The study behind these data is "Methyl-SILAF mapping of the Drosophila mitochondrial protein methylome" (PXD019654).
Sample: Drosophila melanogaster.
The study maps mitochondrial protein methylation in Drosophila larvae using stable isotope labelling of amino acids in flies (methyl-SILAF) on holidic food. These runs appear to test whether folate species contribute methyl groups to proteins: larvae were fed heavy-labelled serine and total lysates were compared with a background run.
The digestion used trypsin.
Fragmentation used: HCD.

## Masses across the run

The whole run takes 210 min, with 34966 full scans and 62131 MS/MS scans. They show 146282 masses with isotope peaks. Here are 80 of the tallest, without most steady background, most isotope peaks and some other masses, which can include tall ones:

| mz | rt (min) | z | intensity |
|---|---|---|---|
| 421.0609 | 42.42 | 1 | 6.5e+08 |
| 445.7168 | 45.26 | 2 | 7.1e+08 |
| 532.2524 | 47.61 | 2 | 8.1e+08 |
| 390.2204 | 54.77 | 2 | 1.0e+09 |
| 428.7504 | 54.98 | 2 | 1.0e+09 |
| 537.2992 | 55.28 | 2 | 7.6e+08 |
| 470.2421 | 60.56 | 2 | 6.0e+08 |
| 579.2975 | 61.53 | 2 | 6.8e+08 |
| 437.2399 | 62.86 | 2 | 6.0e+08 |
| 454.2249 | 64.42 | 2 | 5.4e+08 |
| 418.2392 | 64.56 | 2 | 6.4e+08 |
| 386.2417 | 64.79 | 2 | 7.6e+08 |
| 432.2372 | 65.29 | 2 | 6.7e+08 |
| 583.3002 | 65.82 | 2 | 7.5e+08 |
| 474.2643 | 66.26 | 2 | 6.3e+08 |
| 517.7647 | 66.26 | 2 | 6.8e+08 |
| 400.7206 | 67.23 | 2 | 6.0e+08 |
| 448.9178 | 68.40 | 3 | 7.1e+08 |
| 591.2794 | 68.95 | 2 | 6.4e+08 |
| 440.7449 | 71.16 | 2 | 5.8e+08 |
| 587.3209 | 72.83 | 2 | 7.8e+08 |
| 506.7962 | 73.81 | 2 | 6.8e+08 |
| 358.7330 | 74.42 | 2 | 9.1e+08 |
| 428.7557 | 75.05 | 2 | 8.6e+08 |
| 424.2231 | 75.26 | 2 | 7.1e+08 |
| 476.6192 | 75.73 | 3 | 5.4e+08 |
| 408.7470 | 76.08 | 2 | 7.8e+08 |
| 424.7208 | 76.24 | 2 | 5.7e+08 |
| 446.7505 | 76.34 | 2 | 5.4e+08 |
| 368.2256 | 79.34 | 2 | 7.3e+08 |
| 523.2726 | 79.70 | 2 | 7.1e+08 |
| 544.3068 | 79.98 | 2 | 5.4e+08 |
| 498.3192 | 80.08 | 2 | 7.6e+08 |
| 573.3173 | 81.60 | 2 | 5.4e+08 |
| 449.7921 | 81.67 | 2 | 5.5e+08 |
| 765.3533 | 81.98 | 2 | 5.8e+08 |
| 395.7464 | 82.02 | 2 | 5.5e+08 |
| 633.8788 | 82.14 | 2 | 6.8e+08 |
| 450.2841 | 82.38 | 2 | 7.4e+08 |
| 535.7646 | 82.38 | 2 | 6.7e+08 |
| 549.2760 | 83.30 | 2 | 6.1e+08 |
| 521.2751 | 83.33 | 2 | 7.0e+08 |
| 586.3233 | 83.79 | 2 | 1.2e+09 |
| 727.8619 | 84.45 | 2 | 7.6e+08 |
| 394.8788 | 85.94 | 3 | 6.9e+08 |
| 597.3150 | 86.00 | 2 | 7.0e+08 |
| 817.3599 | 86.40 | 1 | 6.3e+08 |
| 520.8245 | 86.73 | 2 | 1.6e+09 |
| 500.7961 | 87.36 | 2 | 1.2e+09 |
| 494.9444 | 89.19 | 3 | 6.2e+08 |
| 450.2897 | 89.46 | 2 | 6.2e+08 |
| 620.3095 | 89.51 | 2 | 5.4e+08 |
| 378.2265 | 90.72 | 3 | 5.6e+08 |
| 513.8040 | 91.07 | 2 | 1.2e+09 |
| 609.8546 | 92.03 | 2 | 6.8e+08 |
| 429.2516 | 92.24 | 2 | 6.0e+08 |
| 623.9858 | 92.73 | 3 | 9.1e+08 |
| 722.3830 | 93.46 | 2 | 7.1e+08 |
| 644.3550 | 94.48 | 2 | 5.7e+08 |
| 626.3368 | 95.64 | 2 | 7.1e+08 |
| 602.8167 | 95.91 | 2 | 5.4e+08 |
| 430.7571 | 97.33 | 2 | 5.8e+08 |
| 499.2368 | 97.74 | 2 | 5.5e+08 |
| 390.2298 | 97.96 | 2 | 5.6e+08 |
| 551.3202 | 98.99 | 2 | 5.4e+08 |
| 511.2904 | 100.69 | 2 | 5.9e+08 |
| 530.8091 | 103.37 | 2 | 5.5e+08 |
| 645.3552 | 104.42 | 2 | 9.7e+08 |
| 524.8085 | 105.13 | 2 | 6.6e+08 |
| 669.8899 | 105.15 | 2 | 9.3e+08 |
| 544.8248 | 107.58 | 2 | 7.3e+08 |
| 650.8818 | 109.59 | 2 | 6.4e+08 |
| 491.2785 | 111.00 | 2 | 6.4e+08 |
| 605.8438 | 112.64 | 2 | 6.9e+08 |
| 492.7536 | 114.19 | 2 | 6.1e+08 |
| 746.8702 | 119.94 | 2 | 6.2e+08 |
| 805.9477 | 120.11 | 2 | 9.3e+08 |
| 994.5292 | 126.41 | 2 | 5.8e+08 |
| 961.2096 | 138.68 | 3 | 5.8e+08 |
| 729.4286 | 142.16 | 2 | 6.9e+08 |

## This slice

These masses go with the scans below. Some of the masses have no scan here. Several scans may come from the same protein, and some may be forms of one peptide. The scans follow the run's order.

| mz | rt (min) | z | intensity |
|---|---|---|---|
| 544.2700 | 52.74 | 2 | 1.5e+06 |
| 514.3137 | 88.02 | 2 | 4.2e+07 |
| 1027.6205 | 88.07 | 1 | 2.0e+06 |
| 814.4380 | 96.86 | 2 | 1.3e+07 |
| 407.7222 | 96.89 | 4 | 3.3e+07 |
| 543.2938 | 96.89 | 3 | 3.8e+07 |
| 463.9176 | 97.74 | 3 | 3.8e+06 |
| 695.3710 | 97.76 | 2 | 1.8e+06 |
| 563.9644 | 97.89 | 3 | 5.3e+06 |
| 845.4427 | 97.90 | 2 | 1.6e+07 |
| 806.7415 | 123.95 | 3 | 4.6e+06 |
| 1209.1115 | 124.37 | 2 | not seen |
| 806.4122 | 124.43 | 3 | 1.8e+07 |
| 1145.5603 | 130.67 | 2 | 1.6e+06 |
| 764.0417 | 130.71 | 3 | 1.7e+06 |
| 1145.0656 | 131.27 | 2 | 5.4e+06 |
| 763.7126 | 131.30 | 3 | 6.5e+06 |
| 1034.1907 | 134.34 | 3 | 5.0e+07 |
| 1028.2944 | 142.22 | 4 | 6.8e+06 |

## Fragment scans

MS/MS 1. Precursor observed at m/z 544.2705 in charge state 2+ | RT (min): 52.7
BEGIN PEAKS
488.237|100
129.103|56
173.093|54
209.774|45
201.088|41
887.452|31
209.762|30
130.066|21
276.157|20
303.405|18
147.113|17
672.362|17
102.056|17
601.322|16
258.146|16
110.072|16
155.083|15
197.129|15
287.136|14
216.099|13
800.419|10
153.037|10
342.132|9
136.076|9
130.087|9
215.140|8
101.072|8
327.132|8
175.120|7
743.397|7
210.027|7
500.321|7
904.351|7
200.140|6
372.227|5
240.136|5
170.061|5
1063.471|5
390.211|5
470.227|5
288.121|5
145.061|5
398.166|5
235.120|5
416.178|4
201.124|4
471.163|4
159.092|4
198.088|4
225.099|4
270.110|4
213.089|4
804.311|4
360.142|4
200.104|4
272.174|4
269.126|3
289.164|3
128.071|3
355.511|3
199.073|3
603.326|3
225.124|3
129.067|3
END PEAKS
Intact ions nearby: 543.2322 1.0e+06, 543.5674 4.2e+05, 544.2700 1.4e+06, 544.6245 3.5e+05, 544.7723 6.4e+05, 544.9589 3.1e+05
Ions assigned: 488.237 is y4 | 129.103 is y1-H2O | 173.093 is a2 | 201.088 is b2 | 887.452 is y9 | 276.157 is y2 | 147.113 is y1 | 672.362 is y6 | 102.056 is imm(E) | 601.322 is y5 | 258.146 is y2-H2O | 287.136 is SGAA internal | 216.099 is SGA internal | 800.419 is y8 | 342.132 is PDE internal | 130.087 is y1-NH3 | 101.072 is GA-CO internal | 327.132 is b4-H2O | 743.397 is y7 | 470.227 is y4-H2O | 288.121 is b3 | 145.061 is SG internal | 398.166 is b5-H2O | 416.178 is b5 | 198.088 is SGA-H2O internal | 270.110 is b3-H2O | 213.089 is PD internal | 200.104 is GAA internal | 129.067 is GA internal
Proposed peptide: AESGAAIPDEK (very high)
Protein: Rhythmically expressed gene 2 protein (Reg-2, Q94915)

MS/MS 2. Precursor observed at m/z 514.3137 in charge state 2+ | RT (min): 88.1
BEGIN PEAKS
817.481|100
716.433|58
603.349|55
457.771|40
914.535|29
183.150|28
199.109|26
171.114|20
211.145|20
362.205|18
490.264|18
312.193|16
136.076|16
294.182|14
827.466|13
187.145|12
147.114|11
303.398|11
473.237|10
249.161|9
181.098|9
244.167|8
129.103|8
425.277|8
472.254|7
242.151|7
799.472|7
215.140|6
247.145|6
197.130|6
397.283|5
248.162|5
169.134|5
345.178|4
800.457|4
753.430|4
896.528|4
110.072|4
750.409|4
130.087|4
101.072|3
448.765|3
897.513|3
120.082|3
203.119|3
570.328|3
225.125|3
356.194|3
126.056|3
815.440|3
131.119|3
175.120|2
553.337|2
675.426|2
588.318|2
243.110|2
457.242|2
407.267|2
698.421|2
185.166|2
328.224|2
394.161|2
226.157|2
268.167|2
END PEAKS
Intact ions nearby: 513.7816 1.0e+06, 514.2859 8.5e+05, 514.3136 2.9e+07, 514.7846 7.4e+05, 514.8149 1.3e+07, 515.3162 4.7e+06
Ions assigned: 817.481 is y7 | 716.433 is y6 | 603.349 is y5 | 457.771 is y8++ | 914.535 is y8 | 183.150 is a2 | 199.109 is PT internal | 171.114 is PT-CO internal | 211.145 is b2 | 362.205 is y3 | 490.264 is y4 | 312.193 is b3 | 294.182 is b3-H2O | 187.145 is TL-CO internal | 147.114 is y1 | 473.237 is y4-NH3 | 181.098 is PT-H2O internal | 129.103 is y1-H2O | 425.277 is b4 | 472.254 is y4-H2O | 242.151 is LQ internal | 799.472 is y7-H2O | 215.140 is TL internal | 197.130 is TL-H2O internal | 397.283 is a4 | 248.162 is y2 | 345.178 is y3-NH3 | 800.457 is y7-NH3 | 896.528 is y8-H2O | 130.087 is y1-NH3 | 101.072 is imm(Q) | 448.765 is y8-H2O++ | 897.513 is y8-NH3 | 356.194 is LQN internal | 553.337 is PTLLQ internal | 243.110 is QN internal | 457.242 is LQNT internal | 407.267 is b4-H2O | 698.421 is y6-H2O | 328.224 is TLL internal
Proposed peptide: LPTLLQNTK (very high)
Protein: Rhythmically expressed gene 2 protein (Reg-2, Q94915)

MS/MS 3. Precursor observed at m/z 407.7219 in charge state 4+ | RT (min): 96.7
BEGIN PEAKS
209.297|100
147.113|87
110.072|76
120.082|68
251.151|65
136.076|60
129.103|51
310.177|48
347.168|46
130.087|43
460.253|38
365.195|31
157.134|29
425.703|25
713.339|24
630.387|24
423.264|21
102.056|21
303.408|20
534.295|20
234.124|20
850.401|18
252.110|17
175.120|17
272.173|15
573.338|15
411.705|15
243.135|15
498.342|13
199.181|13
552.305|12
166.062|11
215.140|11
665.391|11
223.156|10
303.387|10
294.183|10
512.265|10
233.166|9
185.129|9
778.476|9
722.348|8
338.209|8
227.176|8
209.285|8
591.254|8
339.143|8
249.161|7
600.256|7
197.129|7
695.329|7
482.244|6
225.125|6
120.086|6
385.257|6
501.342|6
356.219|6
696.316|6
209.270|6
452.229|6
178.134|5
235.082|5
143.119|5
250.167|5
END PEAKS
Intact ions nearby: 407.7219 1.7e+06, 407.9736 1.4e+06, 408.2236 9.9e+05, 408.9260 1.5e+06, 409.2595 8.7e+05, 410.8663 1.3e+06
Ions assigned: 147.113 is y1 | 110.072 is imm(H) | 120.082 is imm(F) | 251.151 is b2 | 136.076 is imm(Y) | 129.103 is y1-H2O | 310.177 is y2 | 130.087 is y1-NH3 | 365.195 is b3 | 425.703 is b7++ | 713.339 is b6 | 423.264 is y3 | 102.056 is imm(E) | 534.295 is y4-H2O | 850.401 is b7 | 252.110 is HN internal | 243.135 is IE internal | 199.181 is LI-CO internal | 552.305 is y4 | 215.140 is IE-CO internal | 665.391 is y5 | 223.156 is a2 | 512.265 is b4 | 778.476 is y6 | 338.209 is LIE-H2O internal | 227.176 is LI internal | 339.143 is SNH internal | 695.329 is b6-H2O | 482.244 is b8++ | 225.125 is IE-H2O internal | 356.219 is LIE internal | 696.316 is b6-NH3 | 452.229 is SNHL internal
Proposed peptide: LHNFSNHLIELYK (very high)
Protein: Rhythmically expressed gene 2 protein (Reg-2, Q94915)

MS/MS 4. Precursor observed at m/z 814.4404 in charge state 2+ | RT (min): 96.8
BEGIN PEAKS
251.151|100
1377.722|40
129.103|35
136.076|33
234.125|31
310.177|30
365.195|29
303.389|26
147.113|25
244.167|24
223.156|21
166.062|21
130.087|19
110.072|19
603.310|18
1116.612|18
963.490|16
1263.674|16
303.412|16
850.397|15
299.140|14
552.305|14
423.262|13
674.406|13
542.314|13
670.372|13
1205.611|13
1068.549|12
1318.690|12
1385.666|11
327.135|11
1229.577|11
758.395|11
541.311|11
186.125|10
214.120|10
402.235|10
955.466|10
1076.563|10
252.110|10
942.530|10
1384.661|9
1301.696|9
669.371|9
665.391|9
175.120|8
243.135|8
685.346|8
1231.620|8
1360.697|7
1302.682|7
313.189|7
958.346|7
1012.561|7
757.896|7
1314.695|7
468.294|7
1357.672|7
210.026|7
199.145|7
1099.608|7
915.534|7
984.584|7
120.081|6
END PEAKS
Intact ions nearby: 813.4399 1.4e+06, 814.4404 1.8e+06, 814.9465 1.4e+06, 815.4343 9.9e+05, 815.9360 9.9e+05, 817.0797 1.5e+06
The same neutral mass as scan 3, at another charge and at about the same time. The peaks in common include scan 3's b2, b3, b7, y1, y2, y3, y4 and y5.
Ions assigned: 251.151 is b2 | 1377.722 is y11 | 129.103 is y1-H2O | 136.076 is imm(Y) | 310.177 is y2 | 365.195 is b3 | 147.113 is y1 | 223.156 is a2 | 130.087 is y1-NH3 | 110.072 is imm(H) | 603.310 is b10++ | 1116.612 is y9 | 963.490 is b8 | 1263.674 is y10 | 850.397 is b7 | 552.305 is y4 | 423.262 is y3 | 1205.611 is b10 | 1318.690 is b11 | 758.395 is y12++ isotope | 1076.563 is b9 | 252.110 is HN internal | 665.391 is y5 | 243.135 is IE internal | 1360.697 is y11-NH3 | 757.896 is y12++ | 915.534 is y7 | 120.081 is imm(F)
Proposed peptide: LHNFSNHLIELYK (very high)
Protein: Rhythmically expressed gene 2 protein (Reg-2, Q94915)

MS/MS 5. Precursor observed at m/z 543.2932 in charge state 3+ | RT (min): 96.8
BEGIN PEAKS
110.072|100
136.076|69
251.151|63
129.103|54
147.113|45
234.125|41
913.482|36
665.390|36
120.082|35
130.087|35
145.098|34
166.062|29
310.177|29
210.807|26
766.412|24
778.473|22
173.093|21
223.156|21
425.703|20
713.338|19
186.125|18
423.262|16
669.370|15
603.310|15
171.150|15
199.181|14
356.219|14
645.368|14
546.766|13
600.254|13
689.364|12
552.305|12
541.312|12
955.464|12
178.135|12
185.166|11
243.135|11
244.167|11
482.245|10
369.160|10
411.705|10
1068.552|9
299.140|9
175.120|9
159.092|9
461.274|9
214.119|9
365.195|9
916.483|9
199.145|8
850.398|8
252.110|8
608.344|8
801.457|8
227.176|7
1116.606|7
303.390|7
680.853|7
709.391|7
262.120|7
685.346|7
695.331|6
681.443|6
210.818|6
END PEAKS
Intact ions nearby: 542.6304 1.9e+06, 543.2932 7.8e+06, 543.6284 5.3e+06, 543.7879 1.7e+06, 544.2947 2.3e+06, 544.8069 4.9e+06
The same neutral mass as scan 3, in a different charge state and at about the same time. Shared peaks include that scan's b7++, b8++, y1, y2, y3, y4, y5 and y6.
Ions assigned: 110.072 is imm(H) | 136.076 is imm(Y) | 251.151 is b2 | 129.103 is y1-H2O | 147.113 is y1 | 234.125 is NF-CO internal | 665.390 is y5 | 120.082 is imm(F) | 130.087 is y1-NH3 | 310.177 is y2 | 778.473 is y6 | 223.156 is a2 | 425.703 is b7++ | 713.338 is b6 | 423.262 is y3 | 603.310 is b10++ | 199.181 is LI-CO internal | 356.219 is LIE internal | 689.364 is y11++ | 552.305 is y4 | 243.135 is IE internal | 482.245 is b8++ | 365.195 is b3 | 850.398 is b7 | 252.110 is HN internal | 227.176 is LI internal | 1116.606 is y9 | 680.853 is y11-NH3++ | 262.120 is NF internal | 685.346 is a6 | 695.331 is b6-H2O
Proposed peptide: LHNFSNHLIELYK (very high)
Protein: Rhythmically expressed gene 2 protein (Reg-2, Q94915)

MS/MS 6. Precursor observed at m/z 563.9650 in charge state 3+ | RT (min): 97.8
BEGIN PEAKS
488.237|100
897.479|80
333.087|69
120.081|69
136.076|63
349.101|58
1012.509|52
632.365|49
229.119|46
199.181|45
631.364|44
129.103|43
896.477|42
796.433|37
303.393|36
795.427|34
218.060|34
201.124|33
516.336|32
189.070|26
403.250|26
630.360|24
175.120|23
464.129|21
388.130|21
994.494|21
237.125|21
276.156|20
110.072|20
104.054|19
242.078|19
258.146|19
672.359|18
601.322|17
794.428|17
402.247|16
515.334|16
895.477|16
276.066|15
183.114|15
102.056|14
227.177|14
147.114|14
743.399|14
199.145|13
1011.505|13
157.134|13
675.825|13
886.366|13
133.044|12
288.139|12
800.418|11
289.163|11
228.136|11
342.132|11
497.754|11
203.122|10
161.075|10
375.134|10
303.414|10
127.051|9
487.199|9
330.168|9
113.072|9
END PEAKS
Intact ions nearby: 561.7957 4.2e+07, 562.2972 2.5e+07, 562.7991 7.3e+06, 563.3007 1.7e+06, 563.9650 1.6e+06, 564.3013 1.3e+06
Relative to scan 1, the neutral mass is about 602.35 Da heavier. Shared peaks include scan 1's y1, y2, y4, y5, y6, y7 and y8.
Ions assigned: 488.237 is y4 | 120.081 is imm(F) | 199.181 is a2 | 129.103 is y1-H2O | 276.156 is y2 | 258.146 is y2-H2O | 672.359 is y6 | 601.322 is y5 | 102.056 is imm(E) | 227.177 is b2 | 147.114 is y1 | 743.399 is y7 | 800.418 is y8 | 342.132 is PDE internal
Proposed peptide: LIAGTFAESGAAIPDEK (very high)
Protein: Rhythmically expressed gene 2 protein (Reg-2, Q94915)

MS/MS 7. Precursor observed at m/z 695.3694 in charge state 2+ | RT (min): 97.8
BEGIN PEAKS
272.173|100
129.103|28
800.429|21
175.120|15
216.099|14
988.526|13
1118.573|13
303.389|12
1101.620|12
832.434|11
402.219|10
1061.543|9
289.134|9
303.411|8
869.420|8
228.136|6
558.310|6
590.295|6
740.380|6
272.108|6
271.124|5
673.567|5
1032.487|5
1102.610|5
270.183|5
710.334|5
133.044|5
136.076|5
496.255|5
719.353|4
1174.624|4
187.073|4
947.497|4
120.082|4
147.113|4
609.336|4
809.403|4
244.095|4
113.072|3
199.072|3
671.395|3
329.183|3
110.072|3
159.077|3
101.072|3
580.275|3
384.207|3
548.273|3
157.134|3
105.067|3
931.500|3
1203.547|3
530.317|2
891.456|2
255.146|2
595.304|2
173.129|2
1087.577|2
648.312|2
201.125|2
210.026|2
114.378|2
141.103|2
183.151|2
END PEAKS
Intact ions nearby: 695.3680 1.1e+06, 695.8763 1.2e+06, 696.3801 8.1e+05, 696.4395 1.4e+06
Ions assigned: 272.173 is y2 | 175.120 is y1 | 988.526 is y9 | 1118.573 is b10 | 1101.620 is y10 | 832.434 is y7 | 402.219 is b3 | 289.134 is b2 | 558.310 is b5 | 272.108 is b2-NH3 | 271.124 is b2-H2O | 270.183 is LGV internal | 133.044 is a1 | 719.353 is y6 | 120.082 is imm(F) | 671.395 is b6 | 384.207 is b3-H2O | 931.500 is y8 | 530.317 is a5 | 255.146 is y2-NH3 | 648.312 is y5
Proposed peptide: C[Carbamidomethyl]KLGVIANFDPR (very high)
Protein: Rhythmically expressed gene 2 protein (Reg-2, Q94915)

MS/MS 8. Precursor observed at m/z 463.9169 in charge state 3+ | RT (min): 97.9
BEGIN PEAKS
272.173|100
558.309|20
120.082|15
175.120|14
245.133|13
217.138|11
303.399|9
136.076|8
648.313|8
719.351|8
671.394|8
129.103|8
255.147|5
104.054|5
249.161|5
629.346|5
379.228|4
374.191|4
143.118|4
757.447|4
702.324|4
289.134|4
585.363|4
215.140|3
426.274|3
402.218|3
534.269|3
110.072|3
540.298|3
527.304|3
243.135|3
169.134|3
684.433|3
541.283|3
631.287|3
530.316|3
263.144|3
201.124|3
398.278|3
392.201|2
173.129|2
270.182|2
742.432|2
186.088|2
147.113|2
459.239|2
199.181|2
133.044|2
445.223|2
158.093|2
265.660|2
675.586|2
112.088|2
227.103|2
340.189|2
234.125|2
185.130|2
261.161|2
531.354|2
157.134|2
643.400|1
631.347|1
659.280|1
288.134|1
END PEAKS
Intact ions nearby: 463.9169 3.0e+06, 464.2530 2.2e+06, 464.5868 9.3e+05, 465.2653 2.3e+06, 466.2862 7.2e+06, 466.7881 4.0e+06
The same neutral mass as scan 7, at another charge and at about the same time. Shared peaks include scan 7's b2, b3, b5, b6, y1, y2, y5 and y6.
Ions assigned: 272.173 is y2 | 558.309 is b5 | 120.082 is imm(F) | 175.120 is y1 | 648.313 is y5 | 719.351 is y6 | 671.394 is b6 | 255.147 is y2-NH3 | 702.324 is y6-NH3 | 289.134 is b2 | 402.218 is b3 | 534.269 is y4 | 540.298 is b5-H2O | 541.283 is b5-NH3 | 631.287 is y5-NH3 | 530.316 is a5 | 398.278 is KLGV internal | 270.182 is LGV internal | 742.432 is b7 | 186.088 is AN internal | 459.239 is b4 | 133.044 is a1 | 158.093 is y1-NH3 | 112.088 is imm(R-NH3) | 185.130 is IA internal | 157.134 is IA-CO internal | 643.400 is a6
Proposed peptide: C[Carbamidomethyl]KLGVIANFDPR (very high)
Protein: Rhythmically expressed gene 2 protein (Reg-2, Q94915)

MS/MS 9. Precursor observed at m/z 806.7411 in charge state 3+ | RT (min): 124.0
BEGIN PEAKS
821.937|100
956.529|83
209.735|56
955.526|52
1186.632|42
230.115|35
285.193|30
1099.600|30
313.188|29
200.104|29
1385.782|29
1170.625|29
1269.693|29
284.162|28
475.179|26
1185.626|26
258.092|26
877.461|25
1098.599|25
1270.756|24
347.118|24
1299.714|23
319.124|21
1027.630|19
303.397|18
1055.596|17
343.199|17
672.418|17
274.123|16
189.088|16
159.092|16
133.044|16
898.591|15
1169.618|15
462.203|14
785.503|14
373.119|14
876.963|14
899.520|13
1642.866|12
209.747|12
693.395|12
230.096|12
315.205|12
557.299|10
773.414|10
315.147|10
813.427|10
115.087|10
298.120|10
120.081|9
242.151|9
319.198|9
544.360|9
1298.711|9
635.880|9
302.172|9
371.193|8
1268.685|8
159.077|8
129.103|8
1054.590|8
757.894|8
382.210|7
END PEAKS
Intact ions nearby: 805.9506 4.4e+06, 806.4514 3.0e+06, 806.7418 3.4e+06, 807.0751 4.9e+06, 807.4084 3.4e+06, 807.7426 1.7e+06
Ions assigned: 821.937 is y14++ | 1385.782 is y12 | 284.162 is b3-H2O | 475.179 is C[Carbamidomethyl]WQ internal | 877.461 is y15-NH3++ | 1270.756 is y11 | 1027.630 is y8 | 672.418 is y5 | 189.088 is b2 | 159.092 is imm(W) | 133.044 is imm(C(cam)) | 898.591 is y7 | 462.203 is b4 | 785.503 is y6 | 373.119 is PC[Carbamidomethyl]N[Deamidated] internal | 876.963 is y15-H2O++ | 1642.866 is y14 | 693.395 is y12++ | 773.414 is y13++ | 813.427 is y14-NH3++ | 544.360 is y4 | 635.880 is y11++ | 302.172 is b3 | 129.103 is y1-H2O
Proposed peptide: TSIC[Carbamidomethyl]WQPC[Carbamidomethyl]N[Deamidated]GSVELLQQLRK (very high)
Protein: Rhythmically expressed gene 2 protein (Reg-2, Q94915)

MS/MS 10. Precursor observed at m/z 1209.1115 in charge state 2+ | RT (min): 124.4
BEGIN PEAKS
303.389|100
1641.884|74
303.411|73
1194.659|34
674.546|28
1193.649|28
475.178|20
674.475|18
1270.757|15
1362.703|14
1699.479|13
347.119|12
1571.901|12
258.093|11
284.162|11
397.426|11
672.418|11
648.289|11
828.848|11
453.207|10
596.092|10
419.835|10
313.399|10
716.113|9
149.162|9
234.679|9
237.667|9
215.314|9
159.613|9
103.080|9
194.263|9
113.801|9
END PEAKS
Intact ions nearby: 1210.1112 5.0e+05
Relative to scan 9, this peptide measures about 0.99 Da lighter. Recurring here: scan 9's y5 and y11. Shifted by that mass: that scan's y14 to 1641.884.
Ions assigned: 1641.884 is y14 | 1270.757 is y11 | 284.162 is b3-H2O | 672.418 is y5 | 648.289 is b5
Proposed peptide: TSIC[Carbamidomethyl]WQPC[Carbamidomethyl]NGSVELLQQLRK (low)
Protein: Rhythmically expressed gene 2 protein (Reg-2, Q94915), if the peptide is right

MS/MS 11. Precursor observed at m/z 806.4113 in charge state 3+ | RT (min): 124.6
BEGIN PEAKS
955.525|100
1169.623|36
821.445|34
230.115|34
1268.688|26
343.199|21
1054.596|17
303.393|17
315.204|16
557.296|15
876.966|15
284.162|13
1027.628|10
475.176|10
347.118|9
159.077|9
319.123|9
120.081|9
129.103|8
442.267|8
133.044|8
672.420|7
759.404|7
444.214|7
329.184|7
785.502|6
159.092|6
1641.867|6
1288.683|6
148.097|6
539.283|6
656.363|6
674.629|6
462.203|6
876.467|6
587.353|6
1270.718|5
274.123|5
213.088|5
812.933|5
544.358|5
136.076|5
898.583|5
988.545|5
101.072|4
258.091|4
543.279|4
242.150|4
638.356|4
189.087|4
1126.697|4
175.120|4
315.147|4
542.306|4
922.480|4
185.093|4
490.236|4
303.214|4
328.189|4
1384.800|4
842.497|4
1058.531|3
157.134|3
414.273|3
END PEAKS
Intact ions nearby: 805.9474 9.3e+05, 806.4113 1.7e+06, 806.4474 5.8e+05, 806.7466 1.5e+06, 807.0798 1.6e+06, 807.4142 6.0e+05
Against scan 9, the neutral mass is about 0.99 Da lighter. Recurring here: scan 9's b2, b4, y4, y5, y6, y7 and y8. Moved by the same mass, divided by the ion's charge: scan 9's y12 to 1384.800, y14 to 1641.867, y14++ to 821.445.
Ions assigned: 821.445 is y14++ | 876.966 is y15-NH3++ | 284.162 is b3-H2O | 1027.628 is y8 | 475.176 is C[Carbamidomethyl]WQ internal | 129.103 is y1-H2O | 133.044 is imm(C(cam)) | 672.420 is y5 | 785.502 is y6 | 159.092 is imm(W) | 1641.867 is y14 | 462.203 is b4 | 876.467 is y15-H2O++ | 812.933 is y14-NH3++ | 544.358 is y4 | 898.583 is y7 | 101.072 is imm(Q) | 189.087 is b2 | 1126.697 is y9 | 303.214 is y2 | 1384.800 is y12 | 1058.531 is y17++
Proposed peptide: TSIC[Carbamidomethyl]WQPC[Carbamidomethyl]NGSVELLQQLRK (very high)
Protein: Rhythmically expressed gene 2 protein (Reg-2, Q94915)
Probable second peptide in the scan: TGAIVDVPVGDELLGR/2 at m/z 805.95, with 159.077 is b2 | 175.120 is y1 | 230.115 is b3 | 343.199 is b4 | 442.267 is b5 | 557.296 is b6 | 587.353 is y5 | 656.363 is b7 | 759.404 is y7 | 955.525 is y9 | 1054.596 is y10 | 1169.623 is y11 | 1268.688 is y12

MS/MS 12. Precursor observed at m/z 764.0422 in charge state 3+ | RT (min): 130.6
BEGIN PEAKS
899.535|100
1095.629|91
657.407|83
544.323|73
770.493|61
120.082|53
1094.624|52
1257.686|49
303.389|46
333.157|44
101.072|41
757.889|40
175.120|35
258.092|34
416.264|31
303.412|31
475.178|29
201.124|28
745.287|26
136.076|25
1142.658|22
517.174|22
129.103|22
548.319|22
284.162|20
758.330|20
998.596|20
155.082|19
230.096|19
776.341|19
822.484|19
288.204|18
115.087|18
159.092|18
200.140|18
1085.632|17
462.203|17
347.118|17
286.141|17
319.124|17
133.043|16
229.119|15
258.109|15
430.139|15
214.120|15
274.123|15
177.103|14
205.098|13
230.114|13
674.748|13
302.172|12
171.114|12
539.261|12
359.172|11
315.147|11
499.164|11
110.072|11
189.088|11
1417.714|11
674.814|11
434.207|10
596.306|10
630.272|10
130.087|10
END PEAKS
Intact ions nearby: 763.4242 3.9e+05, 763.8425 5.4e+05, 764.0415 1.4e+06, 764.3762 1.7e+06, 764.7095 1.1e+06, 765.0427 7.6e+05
Relative to scan 9, this peptide measures about 128.10 Da lighter. The peaks in common include that scan's b2, b3 and b4. Shifted by that mass: that scan's y4 to 416.264 (y3 here), y5 to 544.323 (y4 here), y6 to 657.407 (y5 here), y7 to 770.493 (y6 here), y8 to 899.535 (y7 here).
Ions assigned: 899.535 is y7 | 657.407 is y5 | 544.323 is y4 | 770.493 is y6 | 1257.686 is y11 | 101.072 is imm(Q) | 757.889 is y13++ | 175.120 is y1 | 258.092 is PC[Carbamidomethyl] internal | 416.264 is y3 | 475.178 is C[Carbamidomethyl]WQ internal | 201.124 is SI internal | 1142.658 is y10 | 517.174 is PC[Carbamidomethyl]N[Deamidated]GS internal | 284.162 is b3-H2O | 758.330 is b6-H2O | 998.596 is y8 | 230.096 is PC[Carbamidomethyl]-CO internal | 776.341 is b6 | 288.204 is y2 | 159.092 is imm(W) | 1085.632 is y9 | 462.203 is b4 | 347.118 is C[Carbamidomethyl]W internal | 319.124 is C[Carbamidomethyl]W-CO internal | 133.043 is imm(C(cam)) | 229.119 is VE internal | 430.139 is PC[Carbamidomethyl]N[Deamidated]G internal | 274.123 is IC[Carbamidomethyl] internal | 302.172 is b3 | 315.147 is WQ internal | 189.088 is b2 | 1417.714 is y12 | 434.207 is a4 | 630.272 is b5-H2O
Proposed peptide: TSIC[Carbamidomethyl]WQPC[Carbamidomethyl]N[Deamidated]GSVELLQQLR (very high)
Protein: Rhythmically expressed gene 2 protein (Reg-2, Q94915)

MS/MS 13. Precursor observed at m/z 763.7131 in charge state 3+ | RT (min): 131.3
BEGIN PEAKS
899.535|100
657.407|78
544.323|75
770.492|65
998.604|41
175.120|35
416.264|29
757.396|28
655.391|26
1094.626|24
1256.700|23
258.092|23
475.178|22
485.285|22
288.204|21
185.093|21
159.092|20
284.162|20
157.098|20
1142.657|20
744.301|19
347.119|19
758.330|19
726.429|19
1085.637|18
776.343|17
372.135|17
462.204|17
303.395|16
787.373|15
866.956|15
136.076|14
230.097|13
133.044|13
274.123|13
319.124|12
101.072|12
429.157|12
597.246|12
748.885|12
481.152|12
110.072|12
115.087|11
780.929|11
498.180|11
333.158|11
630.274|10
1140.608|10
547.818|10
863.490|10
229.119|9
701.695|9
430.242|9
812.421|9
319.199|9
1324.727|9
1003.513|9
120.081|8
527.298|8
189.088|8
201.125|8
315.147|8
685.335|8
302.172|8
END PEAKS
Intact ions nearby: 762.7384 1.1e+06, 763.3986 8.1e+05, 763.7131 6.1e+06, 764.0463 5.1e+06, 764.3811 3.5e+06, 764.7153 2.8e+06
Compared with scan 12, this peptide measures about 0.99 Da lighter. Recurring here: that scan's y3, y4, y5, y6, y7, y8, y9 and y10. Moved by the same mass, divided by the ion's charge: that scan's y11 to 1256.700, y13++ to 757.396.
Ions assigned: 899.535 is y7 | 657.407 is y5 | 544.323 is y4 | 770.492 is y6 | 998.604 is y8 | 175.120 is y1 | 416.264 is y3 | 757.396 is y13++ | 1256.700 is y11 | 258.092 is PC[Carbamidomethyl] internal | 475.178 is C[Carbamidomethyl]WQ internal | 288.204 is y2 | 159.092 is imm(W) | 284.162 is b3-H2O | 1142.657 is y10 | 347.119 is C[Carbamidomethyl]W internal | 758.330 is b6-H2O | 1085.637 is y9 | 776.343 is b6 | 372.135 is PC[Carbamidomethyl]N internal | 462.204 is b4 | 230.097 is PC[Carbamidomethyl]-CO internal | 133.044 is imm(C(cam)) | 274.123 is IC[Carbamidomethyl] internal | 319.124 is C[Carbamidomethyl]W-CO internal | 101.072 is imm(Q) | 429.157 is PC[Carbamidomethyl]NG internal | 748.885 is y13-NH3++ | 630.274 is b5-H2O | 229.119 is VE internal | 812.421 is y14-H2O++ | 527.298 is y4-NH3 | 189.088 is b2 | 201.125 is SI internal | 315.147 is WQ internal | 302.172 is b3
Proposed peptide: TSIC[Carbamidomethyl]WQPC[Carbamidomethyl]NGSVELLQQLR (very high)
Protein: Rhythmically expressed gene 2 protein (Reg-2, Q94915)

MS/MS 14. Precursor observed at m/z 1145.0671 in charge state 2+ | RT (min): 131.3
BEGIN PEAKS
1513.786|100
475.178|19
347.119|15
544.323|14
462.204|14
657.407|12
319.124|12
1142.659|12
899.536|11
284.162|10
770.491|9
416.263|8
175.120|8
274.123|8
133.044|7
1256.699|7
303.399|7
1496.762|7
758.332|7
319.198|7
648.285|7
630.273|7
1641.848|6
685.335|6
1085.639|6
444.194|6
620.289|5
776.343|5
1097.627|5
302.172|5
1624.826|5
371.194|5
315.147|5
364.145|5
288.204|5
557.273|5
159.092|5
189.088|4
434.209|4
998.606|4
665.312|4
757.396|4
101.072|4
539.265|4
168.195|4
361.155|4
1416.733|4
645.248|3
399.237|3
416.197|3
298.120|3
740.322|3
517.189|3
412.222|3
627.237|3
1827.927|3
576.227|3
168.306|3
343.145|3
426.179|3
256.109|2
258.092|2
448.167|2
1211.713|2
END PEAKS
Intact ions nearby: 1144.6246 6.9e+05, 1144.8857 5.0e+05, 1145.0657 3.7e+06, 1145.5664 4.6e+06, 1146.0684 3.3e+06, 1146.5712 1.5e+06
Same neutral mass as scan 13, at another charge and at about the same time. Shared peaks include that scan's y5, y6, y7, y8, y9, y10, y11 and y13++.
Ions assigned: 1513.786 is y13 | 475.178 is C[Carbamidomethyl]WQ internal | 347.119 is C[Carbamidomethyl]W internal | 544.323 is y4 | 462.204 is b4 | 657.407 is y5 | 319.124 is C[Carbamidomethyl]W-CO internal | 1142.659 is y10 | 899.536 is y7 | 284.162 is b3-H2O | 770.491 is y6 | 416.263 is y3 | 175.120 is y1 | 274.123 is IC[Carbamidomethyl] internal | 133.044 is imm(C(cam)) | 1256.699 is y11 | 1496.762 is y13-NH3 | 758.332 is b6-H2O | 648.285 is b5 | 630.273 is b5-H2O | 1641.848 is y14 | 1085.639 is y9 | 444.194 is b4-H2O | 620.289 is a5 | 776.343 is b6 | 302.172 is b3 | 1624.826 is y14-NH3 | 315.147 is WQ internal | 288.204 is y2 | 159.092 is imm(W) | 189.088 is b2 | 434.209 is a4 | 998.606 is y8 | 757.396 is y13++ | 101.072 is imm(Q) | 361.155 is SIC[Carbamidomethyl] internal | 1416.733 is y12 | 399.237 is y3-NH3 | 1827.927 is y15 | 343.145 is SIC[Carbamidomethyl]-H2O internal | 258.092 is PC[Carbamidomethyl] internal
Proposed peptide: TSIC[Carbamidomethyl]WQPC[Carbamidomethyl]NGSVELLQQLR (very high)
Protein: Rhythmically expressed gene 2 protein (Reg-2, Q94915)

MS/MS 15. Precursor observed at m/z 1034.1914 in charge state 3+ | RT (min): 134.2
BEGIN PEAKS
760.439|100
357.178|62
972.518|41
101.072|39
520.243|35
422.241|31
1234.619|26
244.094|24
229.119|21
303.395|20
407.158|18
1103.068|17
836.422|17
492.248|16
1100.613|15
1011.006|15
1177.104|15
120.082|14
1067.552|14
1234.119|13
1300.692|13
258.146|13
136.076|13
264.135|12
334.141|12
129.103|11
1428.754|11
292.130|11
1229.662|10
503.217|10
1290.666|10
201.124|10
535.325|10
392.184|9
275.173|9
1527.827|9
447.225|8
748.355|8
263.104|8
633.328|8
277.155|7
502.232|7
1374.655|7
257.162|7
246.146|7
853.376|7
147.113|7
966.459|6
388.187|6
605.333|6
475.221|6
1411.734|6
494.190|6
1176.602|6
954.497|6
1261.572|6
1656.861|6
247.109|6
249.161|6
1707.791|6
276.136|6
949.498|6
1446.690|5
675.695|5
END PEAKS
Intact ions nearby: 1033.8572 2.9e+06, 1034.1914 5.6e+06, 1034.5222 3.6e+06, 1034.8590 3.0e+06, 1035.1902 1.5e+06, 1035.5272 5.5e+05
Ions assigned: 760.439 is y6 | 357.178 is b3 | 972.518 is y8 | 101.072 is imm(Q) | 520.243 is b4 | 422.241 is y3 | 1234.619 is y21++ isotope | 244.094 is DQ internal | 229.119 is b2 | 407.158 is DQY internal | 1103.068 is y19++ | 492.248 is a4 | 1100.613 is y9 | 1011.006 is y17++ | 1177.104 is y20++ isotope | 120.082 is imm(F) | 1067.552 is y18++ | 1234.119 is y21++ | 1300.692 is y11 | 258.146 is y2-NH3 | 136.076 is imm(Y) | 264.135 is QY-CO internal | 334.141 is DFA internal | 129.103 is y1-H2O | 1428.754 is y12 | 292.130 is QY internal | 1229.662 is y10 | 503.217 is b4-NH3 | 1290.666 is y22++ | 201.124 is a2 | 535.325 is y4 | 392.184 is YLD internal | 275.173 is y2 | 1527.827 is y13 | 447.225 is LDFA internal | 748.355 is b6 | 263.104 is DF internal | 633.328 is b5 | 277.155 is YL internal | 502.232 is b4-H2O | 257.162 is y2-H2O | 147.113 is y1 | 966.459 is b8 | 605.333 is a5 | 1411.734 is y12-NH3 | 494.190 is NSYE internal | 1176.602 is y20++ | 1656.861 is y14 | 249.161 is YL-CO internal | 276.136 is FQ internal
Proposed peptide: LDQYLDFAINSYEVQAEKPDPQIFQK with an M+1 precursor (very high)
Protein: Rhythmically expressed gene 2 protein (Reg-2, Q94915)

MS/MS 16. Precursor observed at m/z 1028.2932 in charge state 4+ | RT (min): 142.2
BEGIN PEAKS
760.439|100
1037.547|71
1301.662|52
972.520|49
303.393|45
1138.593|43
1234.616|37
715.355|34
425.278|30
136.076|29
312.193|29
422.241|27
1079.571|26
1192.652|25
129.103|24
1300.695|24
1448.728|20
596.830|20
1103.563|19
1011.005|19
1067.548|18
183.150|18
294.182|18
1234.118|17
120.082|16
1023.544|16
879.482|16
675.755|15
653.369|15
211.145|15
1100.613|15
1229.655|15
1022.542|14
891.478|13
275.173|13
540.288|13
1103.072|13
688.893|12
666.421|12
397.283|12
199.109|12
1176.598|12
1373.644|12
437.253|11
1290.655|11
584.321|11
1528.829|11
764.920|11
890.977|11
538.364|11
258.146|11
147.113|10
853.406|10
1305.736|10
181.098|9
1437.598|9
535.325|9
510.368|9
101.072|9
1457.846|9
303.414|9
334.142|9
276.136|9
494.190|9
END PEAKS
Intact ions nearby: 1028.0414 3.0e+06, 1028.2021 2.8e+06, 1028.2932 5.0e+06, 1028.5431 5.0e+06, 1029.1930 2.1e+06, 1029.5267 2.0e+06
Ions assigned: 760.439 is y6 | 972.520 is y8 | 1234.616 is y21++ isotope | 425.278 is b4 | 136.076 is imm(Y) | 312.193 is b3 | 422.241 is y3 | 129.103 is y1-H2O | 1300.695 is y11 | 1103.563 is y19++ isotope | 1011.005 is y17++ | 1067.548 is y18++ | 183.150 is a2 | 294.182 is b3-H2O | 1234.118 is y21++ | 120.082 is imm(F) | 1023.544 is p-NH3++++ | 211.145 is b2 | 1100.613 is y9 | 1229.655 is y10 | 275.173 is y2 | 1103.072 is y19++ | 666.421 is b6 | 397.283 is a4 | 199.109 is PT internal | 1176.598 is y20++ | 1290.655 is y22++ | 1528.829 is b13 | 764.920 is b13++ | 538.364 is b5 | 258.146 is y2-NH3 | 147.113 is y1 | 181.098 is PT-H2O internal | 535.325 is y4 | 510.368 is a5 | 101.072 is imm(Q) | 334.142 is DFA internal | 276.136 is FQ internal | 494.190 is NSYE internal
Proposed peptide: LPTLLQNTKLDQYLDFAINSYEVQAEKPDPQIFQK with an M+2 precursor (high)
Protein: Rhythmically expressed gene 2 protein (Reg-2, Q94915)

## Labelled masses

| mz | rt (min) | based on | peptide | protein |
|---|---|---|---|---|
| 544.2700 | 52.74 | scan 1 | AESGAAIPDEK | Reg-2 |
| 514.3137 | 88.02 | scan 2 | LPTLLQNTK | Reg-2 |
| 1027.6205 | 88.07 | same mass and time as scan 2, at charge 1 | LPTLLQNTK | Reg-2 |
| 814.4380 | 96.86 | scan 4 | LHNFSNHLIELYK | Reg-2 |
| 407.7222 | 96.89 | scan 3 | LHNFSNHLIELYK | Reg-2 |
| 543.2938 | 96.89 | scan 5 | LHNFSNHLIELYK | Reg-2 |
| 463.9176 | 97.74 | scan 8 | C[Carbamidomethyl]KLGVIANFDPR | Reg-2 |
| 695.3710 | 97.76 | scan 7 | C[Carbamidomethyl]KLGVIANFDPR | Reg-2 |
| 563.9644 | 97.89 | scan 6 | LIAGTFAESGAAIPDEK | Reg-2 |
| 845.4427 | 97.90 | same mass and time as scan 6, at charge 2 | LIAGTFAESGAAIPDEK | Reg-2 |
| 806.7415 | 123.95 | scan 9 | TSIC[Carbamidomethyl]WQPC[Carbamidomethyl]N[Deamidated]GSVELLQQLRK | Reg-2 |
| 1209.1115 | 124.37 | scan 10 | TSIC[Carbamidomethyl]WQPC[Carbamidomethyl]NGSVELLQQLRK (uncertain) | Reg-2, if the peptide is right |
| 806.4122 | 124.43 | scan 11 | TSIC[Carbamidomethyl]WQPC[Carbamidomethyl]NGSVELLQQLRK | Reg-2 |
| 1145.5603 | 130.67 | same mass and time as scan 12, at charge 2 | TSIC[Carbamidomethyl]WQPC[Carbamidomethyl]N[Deamidated]GSVELLQQLR | Reg-2 |
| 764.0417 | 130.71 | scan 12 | TSIC[Carbamidomethyl]WQPC[Carbamidomethyl]N[Deamidated]GSVELLQQLR | Reg-2 |
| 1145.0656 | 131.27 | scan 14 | TSIC[Carbamidomethyl]WQPC[Carbamidomethyl]NGSVELLQQLR | Reg-2 |
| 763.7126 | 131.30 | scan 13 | TSIC[Carbamidomethyl]WQPC[Carbamidomethyl]NGSVELLQQLR | Reg-2 |
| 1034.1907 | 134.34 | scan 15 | LDQYLDFAINSYEVQAEKPDPQIFQK with an M+1 precursor | Reg-2 |
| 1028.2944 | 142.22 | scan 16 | LPTLLQNTKLDQYLDFAINSYEVQAEKPDPQIFQK with an M+2 precursor | Reg-2 |

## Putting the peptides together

- Scans 1, 2, 3, 4, 5, 6, 7, 8, 9, 11, 12, 13, 14, 15 and 16: 9 peptides of Rhythmically expressed gene 2 protein (Reg-2, Q94915). These scans cover residues 80-129 and 136-182 of its 260 residues. Scan 10 may belong here too.